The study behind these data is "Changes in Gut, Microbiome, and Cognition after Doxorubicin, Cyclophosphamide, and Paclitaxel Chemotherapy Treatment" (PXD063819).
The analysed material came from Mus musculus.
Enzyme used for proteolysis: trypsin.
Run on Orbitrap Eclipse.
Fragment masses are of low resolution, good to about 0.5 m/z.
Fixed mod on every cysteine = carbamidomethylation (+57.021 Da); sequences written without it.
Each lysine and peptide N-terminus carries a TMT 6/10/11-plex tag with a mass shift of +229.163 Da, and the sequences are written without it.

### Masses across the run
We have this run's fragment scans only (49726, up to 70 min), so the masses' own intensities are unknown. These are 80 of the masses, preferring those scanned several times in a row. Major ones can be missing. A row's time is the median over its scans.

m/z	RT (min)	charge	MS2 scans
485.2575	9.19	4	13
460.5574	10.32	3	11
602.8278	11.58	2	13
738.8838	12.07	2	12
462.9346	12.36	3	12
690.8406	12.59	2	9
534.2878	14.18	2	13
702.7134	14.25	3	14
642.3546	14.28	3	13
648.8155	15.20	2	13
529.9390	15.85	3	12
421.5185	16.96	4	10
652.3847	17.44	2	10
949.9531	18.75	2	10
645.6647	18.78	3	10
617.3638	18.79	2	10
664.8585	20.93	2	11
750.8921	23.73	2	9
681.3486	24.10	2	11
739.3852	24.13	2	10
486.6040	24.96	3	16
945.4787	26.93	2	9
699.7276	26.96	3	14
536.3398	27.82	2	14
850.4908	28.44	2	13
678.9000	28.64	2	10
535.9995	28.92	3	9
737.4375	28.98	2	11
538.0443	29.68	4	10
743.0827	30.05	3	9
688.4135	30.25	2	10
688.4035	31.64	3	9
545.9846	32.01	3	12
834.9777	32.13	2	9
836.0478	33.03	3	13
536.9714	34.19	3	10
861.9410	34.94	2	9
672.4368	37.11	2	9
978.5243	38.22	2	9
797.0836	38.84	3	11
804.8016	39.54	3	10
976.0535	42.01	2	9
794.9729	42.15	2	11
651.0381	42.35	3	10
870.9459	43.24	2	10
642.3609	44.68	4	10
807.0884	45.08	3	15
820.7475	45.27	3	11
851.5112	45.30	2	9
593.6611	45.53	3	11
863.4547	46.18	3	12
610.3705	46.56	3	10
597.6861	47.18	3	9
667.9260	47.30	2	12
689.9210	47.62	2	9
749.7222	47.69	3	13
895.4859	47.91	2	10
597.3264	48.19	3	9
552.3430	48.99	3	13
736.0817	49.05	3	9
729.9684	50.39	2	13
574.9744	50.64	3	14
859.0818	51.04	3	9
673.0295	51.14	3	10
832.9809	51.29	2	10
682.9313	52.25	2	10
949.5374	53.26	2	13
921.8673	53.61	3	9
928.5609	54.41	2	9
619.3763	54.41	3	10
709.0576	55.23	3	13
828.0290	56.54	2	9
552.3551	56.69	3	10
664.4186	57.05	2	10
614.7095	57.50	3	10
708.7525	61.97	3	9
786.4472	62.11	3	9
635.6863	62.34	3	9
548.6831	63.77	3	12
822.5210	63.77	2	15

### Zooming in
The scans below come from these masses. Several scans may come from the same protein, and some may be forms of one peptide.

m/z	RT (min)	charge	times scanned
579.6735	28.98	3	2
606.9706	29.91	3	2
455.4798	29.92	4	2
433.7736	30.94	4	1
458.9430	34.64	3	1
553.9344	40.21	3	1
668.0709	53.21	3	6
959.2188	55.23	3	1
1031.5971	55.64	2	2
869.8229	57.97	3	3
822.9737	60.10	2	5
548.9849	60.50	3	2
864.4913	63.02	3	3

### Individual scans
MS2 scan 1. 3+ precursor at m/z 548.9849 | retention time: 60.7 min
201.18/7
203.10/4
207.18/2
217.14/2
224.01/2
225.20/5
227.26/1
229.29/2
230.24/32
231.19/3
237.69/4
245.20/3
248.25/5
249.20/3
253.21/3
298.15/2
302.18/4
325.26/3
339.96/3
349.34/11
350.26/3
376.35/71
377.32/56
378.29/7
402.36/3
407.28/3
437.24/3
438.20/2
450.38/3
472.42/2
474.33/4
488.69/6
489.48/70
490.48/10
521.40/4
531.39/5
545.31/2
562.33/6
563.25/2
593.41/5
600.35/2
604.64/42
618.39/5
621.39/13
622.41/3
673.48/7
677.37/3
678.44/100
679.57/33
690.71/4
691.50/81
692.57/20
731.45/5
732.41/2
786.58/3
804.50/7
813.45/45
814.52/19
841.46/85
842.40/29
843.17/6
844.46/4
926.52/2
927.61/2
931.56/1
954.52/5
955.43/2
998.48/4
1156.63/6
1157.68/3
First choice: FPFGYISDLK (prob. 0.99)
Ions assigned: y2++ 245.20 | a1 349.34 | y1 376.35 | y2-NH3 472.42 | b2 474.33 | y2 489.48 | y2 13C 490.48 | b7++ 521.40 | a3 593.41 | y3 604.64 | b3 621.39 | b3 13C 622.41 | y4-H2O 673.48 | b4 678.44 | b4 13C 679.57 | y4 691.50 | y4 13C 692.57 | y5-H2O 786.58 | y5 804.50 | b5 841.46 | b5 13C 842.40 | b6 954.52 | b6 13C 955.43 | b8 1156.63 | b8 13C 1157.68

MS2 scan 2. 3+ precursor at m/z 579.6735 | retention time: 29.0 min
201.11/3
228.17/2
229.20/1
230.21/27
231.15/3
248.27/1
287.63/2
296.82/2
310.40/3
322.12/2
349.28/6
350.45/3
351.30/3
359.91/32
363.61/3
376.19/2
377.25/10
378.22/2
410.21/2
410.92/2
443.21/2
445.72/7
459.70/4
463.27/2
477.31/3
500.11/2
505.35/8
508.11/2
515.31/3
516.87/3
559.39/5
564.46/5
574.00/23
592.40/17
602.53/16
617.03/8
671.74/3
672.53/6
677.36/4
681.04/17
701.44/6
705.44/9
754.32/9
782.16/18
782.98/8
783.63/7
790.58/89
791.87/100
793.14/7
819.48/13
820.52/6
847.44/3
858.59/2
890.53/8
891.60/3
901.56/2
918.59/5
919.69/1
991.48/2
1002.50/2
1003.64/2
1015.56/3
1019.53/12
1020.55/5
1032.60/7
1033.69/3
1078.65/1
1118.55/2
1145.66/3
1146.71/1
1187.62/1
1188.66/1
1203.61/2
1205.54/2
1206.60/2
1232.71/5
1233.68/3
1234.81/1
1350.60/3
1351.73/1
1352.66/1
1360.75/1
First choice: FQSLNAEVSKR (prob. 0.99)
Ions assigned: y3++ 310.40 | a1 349.28 | y4++ 359.91 | b1 377.25 | b1 13C 378.22 | b6++ 445.72 | a2 477.31 | b2 505.35 | y7++ 516.87 | b3 592.40 | y3-NH3 602.53 | y9++ 617.03 | y10++ 681.04 | y4-NH3 701.44 | b4 705.44 | b10++ 782.16 | b5 819.48 | b5 13C 820.52 | y5 847.44 | b6 890.53 | b6 13C 891.60 | y6 918.59 | y6 13C 919.69 | y7-NH3 1015.56 | b7 1019.53 | b7 13C 1020.55 | y7 1032.60 | y7 13C 1033.69 | y8 1145.66 | y8 13C 1146.71 | y9 1232.71 | y9 13C 1233.68 | y10 1360.75

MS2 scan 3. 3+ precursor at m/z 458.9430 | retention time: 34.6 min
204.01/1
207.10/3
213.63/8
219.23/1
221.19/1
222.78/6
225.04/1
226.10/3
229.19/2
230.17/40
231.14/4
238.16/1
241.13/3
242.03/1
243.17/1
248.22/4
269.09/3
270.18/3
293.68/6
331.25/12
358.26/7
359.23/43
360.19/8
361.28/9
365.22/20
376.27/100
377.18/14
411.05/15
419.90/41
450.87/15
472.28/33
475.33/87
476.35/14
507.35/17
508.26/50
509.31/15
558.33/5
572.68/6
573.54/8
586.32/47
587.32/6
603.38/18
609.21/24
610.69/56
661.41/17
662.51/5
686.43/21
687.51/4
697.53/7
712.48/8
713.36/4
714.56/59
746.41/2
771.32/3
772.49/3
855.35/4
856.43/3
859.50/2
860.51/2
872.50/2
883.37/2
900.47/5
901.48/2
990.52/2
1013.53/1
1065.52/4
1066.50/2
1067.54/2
First choice: EINQWVK (prob. 0.99)
Ions assigned: a1 or y3++ 331.25 | b1 359.23 | b1 13C 360.19 | y1 376.27 | y1 13C 377.18 | b5++ 450.87 | b2 472.28 | y2 475.33 | y2 13C 476.35 | a3 558.33 | b3 586.32 | b3 13C 587.32 | y3 661.41 | y3 13C 662.51 | a4 686.43 | y4-NH3 772.49 | b5 900.47 | b5 13C 901.48

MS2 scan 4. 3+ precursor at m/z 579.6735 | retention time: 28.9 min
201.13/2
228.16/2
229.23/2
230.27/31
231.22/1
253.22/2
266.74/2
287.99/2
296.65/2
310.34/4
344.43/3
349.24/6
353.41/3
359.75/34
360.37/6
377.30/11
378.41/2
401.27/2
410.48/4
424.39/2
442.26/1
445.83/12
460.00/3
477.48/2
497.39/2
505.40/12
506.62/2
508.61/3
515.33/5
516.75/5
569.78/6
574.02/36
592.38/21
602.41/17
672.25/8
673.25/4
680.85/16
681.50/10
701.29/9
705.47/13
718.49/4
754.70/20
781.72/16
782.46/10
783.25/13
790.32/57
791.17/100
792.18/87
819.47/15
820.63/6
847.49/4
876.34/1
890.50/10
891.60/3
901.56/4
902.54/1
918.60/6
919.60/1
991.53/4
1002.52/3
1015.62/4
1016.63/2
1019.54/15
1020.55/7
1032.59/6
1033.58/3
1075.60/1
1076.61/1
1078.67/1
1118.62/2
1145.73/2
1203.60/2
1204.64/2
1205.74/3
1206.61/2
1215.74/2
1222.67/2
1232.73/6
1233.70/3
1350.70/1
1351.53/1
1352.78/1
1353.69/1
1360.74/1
Same precursor as scan 2 and at about the same time. The peaks in common include scan 2's y4++, y5, y6, y7, y7++, y8, y9 and y10++.
First choice: FQSLNAEVSKR (prob. 0.99)
Ions assigned: y2++ 266.74 | y3++ 310.34 | a1 349.24 | y4++ 359.75 | b1 377.30 | b1 13C 378.41 | b5++ 410.48 | b6++ 445.83 | y6++ 460.00 | b2 505.40 | y2-NH3 515.33 | y7++ 516.75 | b3 592.38 | y3-NH3 602.41 | y10-H2O++ or y10-NH3++ 672.25 | y10++ 680.85 | b4 705.47 | y4 718.49 | b10++ 781.72 | b5 819.47 | b5 13C 820.63 | y5 847.49 | b6 890.50 | b6 13C 891.60 | y6-NH3 901.56 | y6-NH3 13C 902.54 | y6 918.60 | y6 13C 919.60 | b7-NH3 1002.52 | y7-NH3 1015.62 | y7-NH3 13C 1016.63 | b7 1019.54 | b7 13C 1020.55 | y7 1032.59 | y7 13C 1033.58 | b8 1118.62 | y8 1145.73 | b9 1205.74 | b9 13C 1206.61 | y9-NH3 1215.74 | y9 1232.73 | y9 13C 1233.70

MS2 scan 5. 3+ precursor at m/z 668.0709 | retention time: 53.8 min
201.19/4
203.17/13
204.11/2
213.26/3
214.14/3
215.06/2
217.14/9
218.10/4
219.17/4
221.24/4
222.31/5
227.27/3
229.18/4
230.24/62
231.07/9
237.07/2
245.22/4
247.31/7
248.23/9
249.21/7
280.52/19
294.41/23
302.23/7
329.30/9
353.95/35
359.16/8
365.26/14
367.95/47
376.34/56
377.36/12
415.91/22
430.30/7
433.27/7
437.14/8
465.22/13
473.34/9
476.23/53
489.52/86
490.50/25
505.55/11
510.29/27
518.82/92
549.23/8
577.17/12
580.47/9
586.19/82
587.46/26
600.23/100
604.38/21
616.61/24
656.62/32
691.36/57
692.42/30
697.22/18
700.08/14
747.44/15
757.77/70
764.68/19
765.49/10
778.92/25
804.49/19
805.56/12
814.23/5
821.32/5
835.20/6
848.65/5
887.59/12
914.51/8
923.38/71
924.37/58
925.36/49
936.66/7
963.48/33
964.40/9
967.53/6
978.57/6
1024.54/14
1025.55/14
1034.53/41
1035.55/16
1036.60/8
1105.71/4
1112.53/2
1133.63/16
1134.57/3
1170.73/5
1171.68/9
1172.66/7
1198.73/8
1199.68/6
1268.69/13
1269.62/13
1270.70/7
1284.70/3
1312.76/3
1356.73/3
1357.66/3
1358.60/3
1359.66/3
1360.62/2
Against scan 1, the neutral mass is about 357.26 Da heavier. Recurring here: scan 1's y1, y2, y2++, y3, y4 and y5. Shifted by that mass: scan 1's b3 to 978.57 (b4 here), b5 to 1198.73 (b6 here).
First choice: KFPFGYISDLK (prob. 0.99)
Ions assigned: y2++ 245.22 | b1++ 294.41 | b2++ 367.95 | y1 376.34 | y1 13C 377.36 | y2 489.52 | y2 13C 490.50 | b5++ 518.82 | y8++ 586.19 | b1 587.46 | b6++ 600.23 | y3 604.38 | b7++ 656.62 | y4 691.36 | y4 13C 692.42 | b9++ 757.77 | y5 804.49 | y5 13C 805.56 | b10++ 814.23 | y6 967.53 | b4 978.57 | y7 1024.54 | y8 1171.68 | y8 13C 1172.66 | b6 1198.73 | b6 13C 1199.68 | y9 1268.69

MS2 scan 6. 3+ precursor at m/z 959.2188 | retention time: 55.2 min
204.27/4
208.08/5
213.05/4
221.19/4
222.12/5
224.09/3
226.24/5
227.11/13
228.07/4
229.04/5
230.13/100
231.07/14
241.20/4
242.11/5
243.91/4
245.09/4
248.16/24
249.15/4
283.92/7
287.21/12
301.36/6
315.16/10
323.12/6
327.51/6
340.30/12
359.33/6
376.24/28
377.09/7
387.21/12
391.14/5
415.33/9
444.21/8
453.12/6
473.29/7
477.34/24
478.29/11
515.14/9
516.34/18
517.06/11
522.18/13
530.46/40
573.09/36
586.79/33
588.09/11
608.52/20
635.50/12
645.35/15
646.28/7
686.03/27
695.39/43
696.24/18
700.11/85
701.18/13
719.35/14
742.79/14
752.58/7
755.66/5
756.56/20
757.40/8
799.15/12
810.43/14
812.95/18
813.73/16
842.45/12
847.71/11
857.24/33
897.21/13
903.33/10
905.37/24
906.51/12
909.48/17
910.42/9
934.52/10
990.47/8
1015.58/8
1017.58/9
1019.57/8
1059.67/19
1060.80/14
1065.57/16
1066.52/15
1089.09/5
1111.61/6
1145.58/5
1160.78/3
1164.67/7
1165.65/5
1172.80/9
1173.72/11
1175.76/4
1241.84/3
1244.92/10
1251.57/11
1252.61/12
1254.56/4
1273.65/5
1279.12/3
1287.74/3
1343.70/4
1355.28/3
First choice: GQTEGKIPELLSVGVVDSMTK (prob. 0.99)
Ions assigned: b1 287.21 | y1-NH3 359.33 | y1 376.24 | y1 13C 377.09 | a2 387.21 | b2 415.33 | y2 477.34 | b3 516.34 | b6++ 530.46 | b7++ 586.79 | y3 608.52 | b8++ 635.50 | b4 645.35 | b4 13C 646.28 | y4 695.39 | y4 13C 696.24 | b9++ 700.11 | b10++ 756.56 | y5 810.43 | b11++ 812.95 | b12-H2O++ 847.71 | b13-H2O++ 897.21 | y6 909.48 | y6 13C 910.42 | b14++ 934.52 | y7-H2O 990.47 | b6 1059.67 | b6 13C 1060.80 | y8 1065.57 | y9 1164.67 | y9 13C 1165.65 | b7 1172.80

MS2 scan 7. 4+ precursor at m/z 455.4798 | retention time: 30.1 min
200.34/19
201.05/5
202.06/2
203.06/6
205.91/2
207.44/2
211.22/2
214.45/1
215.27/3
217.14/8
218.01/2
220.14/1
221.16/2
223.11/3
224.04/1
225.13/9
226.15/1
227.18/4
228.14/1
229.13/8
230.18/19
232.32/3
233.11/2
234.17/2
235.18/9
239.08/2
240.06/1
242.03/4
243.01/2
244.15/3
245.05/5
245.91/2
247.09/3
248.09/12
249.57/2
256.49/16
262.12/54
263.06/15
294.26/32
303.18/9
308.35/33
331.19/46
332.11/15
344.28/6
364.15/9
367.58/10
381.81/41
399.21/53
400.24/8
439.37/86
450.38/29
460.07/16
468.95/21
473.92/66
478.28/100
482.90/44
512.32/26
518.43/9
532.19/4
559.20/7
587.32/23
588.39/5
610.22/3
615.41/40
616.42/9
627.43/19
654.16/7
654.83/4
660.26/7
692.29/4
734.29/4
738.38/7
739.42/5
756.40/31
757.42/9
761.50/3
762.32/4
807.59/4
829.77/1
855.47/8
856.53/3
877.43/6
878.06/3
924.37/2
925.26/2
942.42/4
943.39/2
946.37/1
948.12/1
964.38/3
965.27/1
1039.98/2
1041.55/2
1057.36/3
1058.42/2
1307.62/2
First choice: TFHFDSVEDIHSR (prob. 0.99)
Ions assigned: y3++ 200.34 | y2-H2O 244.15 | y2 262.12 | a1 303.18 | b3++ 308.35 | b1 331.19 | b4++ 381.81 | y3 399.21 | y3 13C 400.24 | b5++ 439.37 | a2 450.38 | b6-H2O++ 473.92 | b2 478.28 | b6++ 482.90 | y4 512.32 | b7++ 532.19 | a3 587.32 | b3 615.41 | b3 13C 616.42 | y5 627.43 | y6-H2O 738.38 | y6 756.40 | y6 13C 757.42 | b4 762.32 | y7 855.47 | y7 13C 856.53 | b5 877.43 | y8 942.42 | y8 13C 943.39 | b6 964.38 | b6 13C 965.27 | y9 1057.36 | y9 13C 1058.42 | b9 1307.62

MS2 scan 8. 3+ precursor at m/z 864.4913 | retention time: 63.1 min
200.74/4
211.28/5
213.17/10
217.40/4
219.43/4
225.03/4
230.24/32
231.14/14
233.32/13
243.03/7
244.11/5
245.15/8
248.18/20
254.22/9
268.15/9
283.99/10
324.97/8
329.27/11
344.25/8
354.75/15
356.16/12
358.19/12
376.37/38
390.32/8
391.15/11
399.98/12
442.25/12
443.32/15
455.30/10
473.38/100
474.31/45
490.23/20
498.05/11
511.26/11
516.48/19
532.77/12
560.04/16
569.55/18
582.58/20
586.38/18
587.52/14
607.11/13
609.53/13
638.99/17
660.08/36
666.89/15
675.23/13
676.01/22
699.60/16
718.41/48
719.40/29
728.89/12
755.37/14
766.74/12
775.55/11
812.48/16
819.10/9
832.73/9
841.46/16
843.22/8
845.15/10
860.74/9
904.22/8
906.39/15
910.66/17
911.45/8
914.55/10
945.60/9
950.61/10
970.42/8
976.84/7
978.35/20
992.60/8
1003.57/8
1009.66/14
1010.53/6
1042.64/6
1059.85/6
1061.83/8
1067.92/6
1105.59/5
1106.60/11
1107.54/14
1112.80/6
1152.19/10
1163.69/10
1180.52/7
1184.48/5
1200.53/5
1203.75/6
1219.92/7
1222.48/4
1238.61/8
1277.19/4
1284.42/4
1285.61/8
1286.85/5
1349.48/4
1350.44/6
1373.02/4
First choice: VLEM(ox)PYQGGELSMVILLPK (prob. 0.99)
Ions assigned: b1 329.27 | y1-H2O 358.19 | y1 376.37 | b2 442.25 | y2-H2O 455.30 | y2 473.38 | y3 586.38 | b10++ 675.23 | y4 699.60 | b4 718.41 | b4 13C 719.40 | b12++ 775.55 | y5 812.48 | b6 978.35 | b16++ 1003.57 | y7 1042.64 | b7 1106.60 | y8-NH3 1112.80 | b8 1163.69 | b10 1349.48

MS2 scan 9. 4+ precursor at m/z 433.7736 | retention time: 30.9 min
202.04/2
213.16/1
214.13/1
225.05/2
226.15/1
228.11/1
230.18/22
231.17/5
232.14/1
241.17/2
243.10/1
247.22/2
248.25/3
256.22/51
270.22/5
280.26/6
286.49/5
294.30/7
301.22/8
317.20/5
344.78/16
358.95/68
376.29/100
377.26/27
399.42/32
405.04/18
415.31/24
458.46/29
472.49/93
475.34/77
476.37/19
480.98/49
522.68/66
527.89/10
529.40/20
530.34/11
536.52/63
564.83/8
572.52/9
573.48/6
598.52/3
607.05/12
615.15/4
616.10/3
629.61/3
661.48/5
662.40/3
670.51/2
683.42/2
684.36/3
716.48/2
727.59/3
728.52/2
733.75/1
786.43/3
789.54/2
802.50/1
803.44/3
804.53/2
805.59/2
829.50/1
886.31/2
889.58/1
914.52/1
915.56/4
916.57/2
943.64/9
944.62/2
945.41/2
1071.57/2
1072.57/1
Against scan 3, the neutral mass is about 357.26 Da heavier. Recurring here: that scan's y1, y2 and y3. Moved by the same mass, divided by the ion's charge: scan 3's b1 to 716.48 (b2 here), b3 to 943.64 (b4 here), b5++ to 629.61 (b6++ here).
First choice: KEINQWVK (prob. 0.99)
Ions assigned: b1++ 294.30 | b2++ 358.95 | y1 376.29 | y1 13C 377.26 | b3++ 415.31 | y2-NH3 458.46 | b4++ 472.49 | y2 475.34 | y2 13C 476.37 | b5++ 536.52 | b6++ 629.61 | y3 661.48 | y3 13C 662.40 | b2 716.48 | y4 789.54 | b4 943.64 | b4 13C 944.62

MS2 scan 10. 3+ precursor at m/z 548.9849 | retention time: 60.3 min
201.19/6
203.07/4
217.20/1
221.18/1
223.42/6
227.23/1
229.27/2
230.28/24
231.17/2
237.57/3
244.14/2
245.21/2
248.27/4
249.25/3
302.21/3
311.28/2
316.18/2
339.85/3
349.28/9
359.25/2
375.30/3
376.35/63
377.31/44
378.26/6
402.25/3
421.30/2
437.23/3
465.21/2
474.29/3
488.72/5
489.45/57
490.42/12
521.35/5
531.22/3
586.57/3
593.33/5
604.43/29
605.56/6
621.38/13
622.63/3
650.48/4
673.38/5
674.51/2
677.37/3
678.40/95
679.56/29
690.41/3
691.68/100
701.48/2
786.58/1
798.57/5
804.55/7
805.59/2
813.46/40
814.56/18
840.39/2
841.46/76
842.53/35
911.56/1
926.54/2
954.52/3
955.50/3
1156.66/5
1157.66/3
Same precursor as scan 1 and at about the same time. Shared peaks include scan 1's b7++, b8, y1, y2, y2++, y3, y4 and y5.
First choice: FPFGYISDLK (prob. 0.99)
Ions assigned: y2++ 245.21 | a1 349.28 | y1 376.35 | b2 474.29 | y2 489.45 | y2 13C 490.42 | b7++ 521.35 | a3 593.33 | y3 604.43 | y3 13C 605.56 | b3 621.38 | a4 650.48 | y4-H2O 673.38 | y4-H2O 13C 674.51 | b4 678.40 | b4 13C 679.56 | y4 691.68 | y5 804.55 | y5 13C 805.59 | b5 841.46 | b5 13C 842.53 | b6 954.52 | b6 13C 955.50 | b8 1156.66 | b8 13C 1157.66

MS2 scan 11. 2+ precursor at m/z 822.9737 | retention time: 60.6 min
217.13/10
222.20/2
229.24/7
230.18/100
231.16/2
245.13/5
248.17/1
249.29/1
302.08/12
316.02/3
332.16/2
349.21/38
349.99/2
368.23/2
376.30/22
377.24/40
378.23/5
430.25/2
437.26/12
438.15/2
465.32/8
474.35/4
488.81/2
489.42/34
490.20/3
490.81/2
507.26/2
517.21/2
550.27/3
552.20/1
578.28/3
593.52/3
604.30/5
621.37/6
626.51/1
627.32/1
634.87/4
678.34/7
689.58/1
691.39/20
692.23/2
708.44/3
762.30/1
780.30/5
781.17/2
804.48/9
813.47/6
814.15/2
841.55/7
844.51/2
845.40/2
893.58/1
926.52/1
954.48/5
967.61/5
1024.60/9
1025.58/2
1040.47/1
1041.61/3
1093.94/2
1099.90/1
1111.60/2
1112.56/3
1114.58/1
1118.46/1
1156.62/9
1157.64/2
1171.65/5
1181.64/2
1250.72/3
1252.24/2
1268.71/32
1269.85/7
Same neutral mass as scan 1, at another charge and at about the same time. Recurring here: that scan's b4, b5, b6, b8, y1, y2, y4 and y5.
First choice: FPFGYISDLK (prob. 0.99)
Ions assigned: a1 349.21 | y1 376.30 | b1 377.24 | b1 13C 378.23 | b2 474.35 | y2 489.42 | a3 593.52 | b3 621.37 | y9++ 634.87 | b4 678.34 | y4 691.39 | y4 13C 692.23 | y5 804.48 | a5 813.47 | prec-H2O++ 814.15 | b5 841.55 | b6 954.48 | y6 967.61 | y7 1024.60 | y7 13C 1025.58 | b7 1041.61 | b8 1156.62 | b8 13C 1157.64 | y8 1171.65 | y9-H2O 1250.72 | y9 1268.71 | y9 13C 1269.85

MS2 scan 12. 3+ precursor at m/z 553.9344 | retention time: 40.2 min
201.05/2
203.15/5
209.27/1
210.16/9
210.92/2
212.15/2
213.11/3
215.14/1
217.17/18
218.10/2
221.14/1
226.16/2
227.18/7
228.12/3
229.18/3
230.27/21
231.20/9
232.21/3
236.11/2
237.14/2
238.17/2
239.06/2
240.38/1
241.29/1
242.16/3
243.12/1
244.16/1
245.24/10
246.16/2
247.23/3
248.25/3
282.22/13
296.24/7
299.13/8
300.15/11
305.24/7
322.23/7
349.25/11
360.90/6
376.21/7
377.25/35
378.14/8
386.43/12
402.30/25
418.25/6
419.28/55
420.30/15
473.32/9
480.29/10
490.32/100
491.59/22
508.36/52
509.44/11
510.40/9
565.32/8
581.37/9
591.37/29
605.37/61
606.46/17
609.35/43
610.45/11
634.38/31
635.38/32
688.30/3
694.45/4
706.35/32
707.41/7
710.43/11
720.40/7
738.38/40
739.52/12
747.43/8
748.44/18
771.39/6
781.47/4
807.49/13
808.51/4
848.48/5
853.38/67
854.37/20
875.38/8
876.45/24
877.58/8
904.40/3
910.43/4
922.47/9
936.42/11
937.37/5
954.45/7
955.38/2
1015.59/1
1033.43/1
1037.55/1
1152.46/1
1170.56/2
First choice: FMTEDTTDAPFR (prob. 0.99)
Ions assigned: y3++ 210.16 | y2 322.23 | a1 349.25 | b1 377.25 | b1 13C 378.14 | y3-NH3 402.30 | y3 419.28 | y3 13C 420.30 | y4-NH3 473.32 | a2 480.29 | y4 490.32 | b2 508.36 | b2 13C 509.44 | a3 581.37 | b3-H2O 591.37 | y5 605.37 | y5 13C 606.46 | b3 609.35 | b3 13C 610.45 | y6 706.35 | y6 13C 707.41 | a4 710.43 | b4-H2O 720.40 | b4 738.38 | b4 13C 739.52 | y7 807.49 | y7 13C 808.51 | b5 853.38 | b5 13C 854.37 | y8-H2O 904.40 | y8 922.47 | b6-H2O 936.42 | b6-H2O 13C 937.37 | b6 954.45 | b6 13C 955.38 | b8 1170.56

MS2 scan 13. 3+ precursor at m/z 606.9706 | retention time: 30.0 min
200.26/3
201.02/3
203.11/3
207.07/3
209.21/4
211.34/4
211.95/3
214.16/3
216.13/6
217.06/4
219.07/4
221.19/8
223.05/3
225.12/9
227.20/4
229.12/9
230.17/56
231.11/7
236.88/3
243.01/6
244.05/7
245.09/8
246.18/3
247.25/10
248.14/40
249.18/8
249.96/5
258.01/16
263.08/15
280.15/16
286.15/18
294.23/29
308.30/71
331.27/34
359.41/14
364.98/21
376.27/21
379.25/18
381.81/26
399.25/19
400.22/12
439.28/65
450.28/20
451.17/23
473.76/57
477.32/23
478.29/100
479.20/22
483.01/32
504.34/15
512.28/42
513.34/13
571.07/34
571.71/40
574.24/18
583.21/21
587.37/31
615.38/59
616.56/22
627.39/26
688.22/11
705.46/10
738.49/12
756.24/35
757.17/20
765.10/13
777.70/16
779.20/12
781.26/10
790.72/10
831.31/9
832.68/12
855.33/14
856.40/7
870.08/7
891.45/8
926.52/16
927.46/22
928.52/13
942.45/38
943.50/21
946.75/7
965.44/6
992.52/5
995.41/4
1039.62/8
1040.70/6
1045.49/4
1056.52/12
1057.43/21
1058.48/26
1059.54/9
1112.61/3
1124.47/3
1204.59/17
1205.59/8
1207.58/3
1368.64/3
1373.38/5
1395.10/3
The same neutral mass as scan 7, at another charge and at about the same time. Shared peaks include scan 7's y3, y3++, y4, y5, y6, y7, y8 and y9.
First choice: TFHFDSVEDIHSR (prob. 0.99)
Ions assigned: y3++ 200.26 | y2-H2O 244.05 | y2-NH3 245.09 | y7+++ 286.15 | b3++ 308.30 | b1 331.27 | b4++ 381.81 | y3 399.25 | b5++ 439.28 | a2 450.28 | b6-H2O++ 473.76 | b2 478.29 | b2 13C 479.20 | b6++ 483.01 | y4 512.28 | y4 13C 513.34 | a3 587.37 | b3 615.38 | b3 13C 616.56 | y5 627.39 | y6 756.24 | y6 13C 757.17 | y7 855.33 | y7 13C 856.40 | y8 942.45 | y8 13C 943.50 | b7-H2O 1045.49 | y9 1057.43 | y10 1204.59 | y10 13C 1205.59

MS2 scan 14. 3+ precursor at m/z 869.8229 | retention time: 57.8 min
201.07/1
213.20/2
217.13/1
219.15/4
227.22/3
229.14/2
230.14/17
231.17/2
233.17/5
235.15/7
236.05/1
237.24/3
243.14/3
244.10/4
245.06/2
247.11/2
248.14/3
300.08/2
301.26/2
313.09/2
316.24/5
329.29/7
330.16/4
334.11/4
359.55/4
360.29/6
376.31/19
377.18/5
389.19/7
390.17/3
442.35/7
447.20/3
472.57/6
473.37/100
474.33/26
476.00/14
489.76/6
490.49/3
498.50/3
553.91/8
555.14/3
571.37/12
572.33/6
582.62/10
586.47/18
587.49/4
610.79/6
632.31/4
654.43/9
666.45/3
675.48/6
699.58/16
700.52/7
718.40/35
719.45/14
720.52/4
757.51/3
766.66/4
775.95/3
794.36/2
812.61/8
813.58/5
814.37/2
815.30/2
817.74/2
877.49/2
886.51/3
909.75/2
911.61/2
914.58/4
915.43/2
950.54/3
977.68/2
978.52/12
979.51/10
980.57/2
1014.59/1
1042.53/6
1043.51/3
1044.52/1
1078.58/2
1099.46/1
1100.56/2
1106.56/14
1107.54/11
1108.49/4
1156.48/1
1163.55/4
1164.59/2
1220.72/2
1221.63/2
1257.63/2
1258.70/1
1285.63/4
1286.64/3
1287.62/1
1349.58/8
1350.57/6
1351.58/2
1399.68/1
Against scan 8, the neutral mass is about 15.99 Da heavier. The peaks in common include scan 8's b8, b10, b10++, y1, y2, y3, y4 and y5.
First choice: VLEM(ox)PYQGGELSM(ox)VILLPK (prob. 0.99)
Ions assigned: y2++ 237.24 | a1 301.26 | b1 329.29 | y1 376.31 | y1 13C 377.18 | b2 442.35 | y2 473.37 | y2 13C 474.33 | b3 571.37 | b8++ 582.62 | y3 586.47 | y3 13C 587.49 | b9++ 610.79 | b10++ 675.48 | y4 699.58 | y4 13C 700.52 | b4 718.40 | b4 13C 719.45 | y5 812.61 | y5 13C 813.58 | y6 911.61 | b6 978.52 | b7 1106.56 | b7 13C 1107.54 | b8 1163.55 | b8 13C 1164.59 | b9 1220.72 | b9 13C 1221.63 | b10 1349.58 | b10 13C 1350.57

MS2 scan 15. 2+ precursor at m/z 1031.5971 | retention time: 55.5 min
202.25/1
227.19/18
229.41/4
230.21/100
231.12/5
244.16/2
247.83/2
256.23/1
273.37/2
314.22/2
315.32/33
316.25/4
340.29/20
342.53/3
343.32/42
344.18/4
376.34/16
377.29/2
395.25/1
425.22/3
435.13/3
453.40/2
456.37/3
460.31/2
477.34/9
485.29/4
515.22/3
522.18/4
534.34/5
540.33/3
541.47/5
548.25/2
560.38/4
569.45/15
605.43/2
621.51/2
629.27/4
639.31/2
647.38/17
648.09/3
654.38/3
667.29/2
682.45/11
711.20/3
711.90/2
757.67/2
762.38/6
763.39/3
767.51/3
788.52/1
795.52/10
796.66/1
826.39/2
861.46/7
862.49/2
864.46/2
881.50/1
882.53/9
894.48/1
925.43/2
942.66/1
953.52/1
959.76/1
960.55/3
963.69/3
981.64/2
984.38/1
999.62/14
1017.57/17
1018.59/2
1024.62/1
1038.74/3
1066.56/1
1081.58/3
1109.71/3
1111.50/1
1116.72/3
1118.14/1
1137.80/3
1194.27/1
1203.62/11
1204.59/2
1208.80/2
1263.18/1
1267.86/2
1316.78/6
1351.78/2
First choice: IPELLSVGVVDSM(ox)TK (prob. 0.99)
Ions assigned: a1 315.32 | b1 343.32 | y1 376.34 | y1 13C 377.29 | y2 477.34 | b3 569.45 | a4 654.38 | b4 682.45 | a5 767.51 | b5 795.52 | b5 13C 796.66 | y5 826.39 | b6 882.53 | b7-H2O 963.69 | b7 981.64 | b8 1038.74 | y8 1081.58 | a9 1109.71 | b9 1137.80 | a10 1208.80 | b11 1351.78

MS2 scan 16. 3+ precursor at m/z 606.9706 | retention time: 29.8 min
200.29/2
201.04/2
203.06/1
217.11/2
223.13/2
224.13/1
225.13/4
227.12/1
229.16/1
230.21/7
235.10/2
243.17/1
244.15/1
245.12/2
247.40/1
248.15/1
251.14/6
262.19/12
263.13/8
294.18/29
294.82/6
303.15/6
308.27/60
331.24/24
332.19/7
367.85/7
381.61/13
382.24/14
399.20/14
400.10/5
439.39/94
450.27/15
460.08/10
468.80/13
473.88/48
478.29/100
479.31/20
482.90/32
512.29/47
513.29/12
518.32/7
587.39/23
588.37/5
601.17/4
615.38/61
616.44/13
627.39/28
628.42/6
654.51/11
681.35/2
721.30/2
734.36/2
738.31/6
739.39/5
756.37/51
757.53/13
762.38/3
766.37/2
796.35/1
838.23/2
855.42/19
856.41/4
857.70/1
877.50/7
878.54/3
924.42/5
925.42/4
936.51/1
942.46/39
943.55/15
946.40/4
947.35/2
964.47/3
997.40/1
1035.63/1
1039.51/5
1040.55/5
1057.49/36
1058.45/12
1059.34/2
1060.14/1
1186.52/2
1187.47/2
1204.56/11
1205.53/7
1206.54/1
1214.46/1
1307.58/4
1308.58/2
Same precursor as scan 13 and at about the same time. Recurring here: that scan's y3, y4, y5, y6, y7, y8, y9 and y10.
First choice: TFHFDSVEDIHSR (prob. 0.99)
Ions assigned: y2-NH3 245.12 | y2 262.19 | a1 303.15 | b3++ 308.27 | b1 331.24 | b4++ 381.61 | y3 399.20 | y3 13C 400.10 | b5++ 439.39 | a2 450.27 | b6-H2O++ 473.88 | b2 478.29 | b2 13C 479.31 | b6++ 482.90 | y4 512.29 | y4 13C 513.29 | a3 587.39 | b3 615.38 | b3 13C 616.44 | y5 627.39 | y5 13C 628.42 | b9++ 654.51 | y6-H2O 738.31 | y6 756.37 | y6 13C 757.53 | b4 762.38 | y7 855.42 | y7 13C 856.41 | b5 877.50 | b5 13C 878.54 | y8-H2O 924.42 | y8 942.46 | y8 13C 943.55 | b6-H2O 946.40 | b6-H2O 13C 947.35 | b6 964.47 | y9-H2O 1039.51 | y9-NH3 1040.55 | y9 1057.49 | y9 13C 1058.45 | y10-H2O 1186.52 | y10-H2O 13C 1187.47 | y10 1204.56 | y10 13C 1205.53 | b9 1307.58 | b9 13C 1308.58

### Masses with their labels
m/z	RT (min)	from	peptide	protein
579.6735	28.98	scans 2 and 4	FQSLNAEVSKR	Serpinb1a
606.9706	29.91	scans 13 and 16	TFHFDSVEDIHSR	Serpinb1a
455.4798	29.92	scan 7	TFHFDSVEDIHSR	Serpinb1a
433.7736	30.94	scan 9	KEINQWVK	Serpinb1a (or a close relative)
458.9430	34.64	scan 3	EINQWVK	Serpinb1a (or a close relative)
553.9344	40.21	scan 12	FMTEDTTDAPFR	Serpinb1a
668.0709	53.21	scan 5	KFPFGYISDLK	Serpinb1a (or a close relative)
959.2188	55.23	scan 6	GQTEGKIPELLSVGVVDSMTK	Serpinb1a
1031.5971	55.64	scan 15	IPELLSVGVVDSM(ox)TK	Serpinb1a
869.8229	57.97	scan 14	VLEM(ox)PYQGGELSM(ox)VILLPK	Serpinb1a
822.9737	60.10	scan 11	FPFGYISDLK	Serpinb1a (or a close relative)
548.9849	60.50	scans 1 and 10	FPFGYISDLK	Serpinb1a (or a close relative)
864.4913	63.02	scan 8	VLEM(ox)PYQGGELSMVILLPK	Serpinb1a

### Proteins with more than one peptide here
- Scans 1, 2, 3, 4, 5, 6, 7, 8, 9, 10, 11, 12, 13, 14, 15 and 16: 10 peptides of Leukocyte elastase inhibitor A (Serpinb1a, Q9D154). These scans cover residues 57-80, 130-158, 175-186, 203-213 and 216-234 of its 379 residues. 4 of the peptides could also come from a close relative.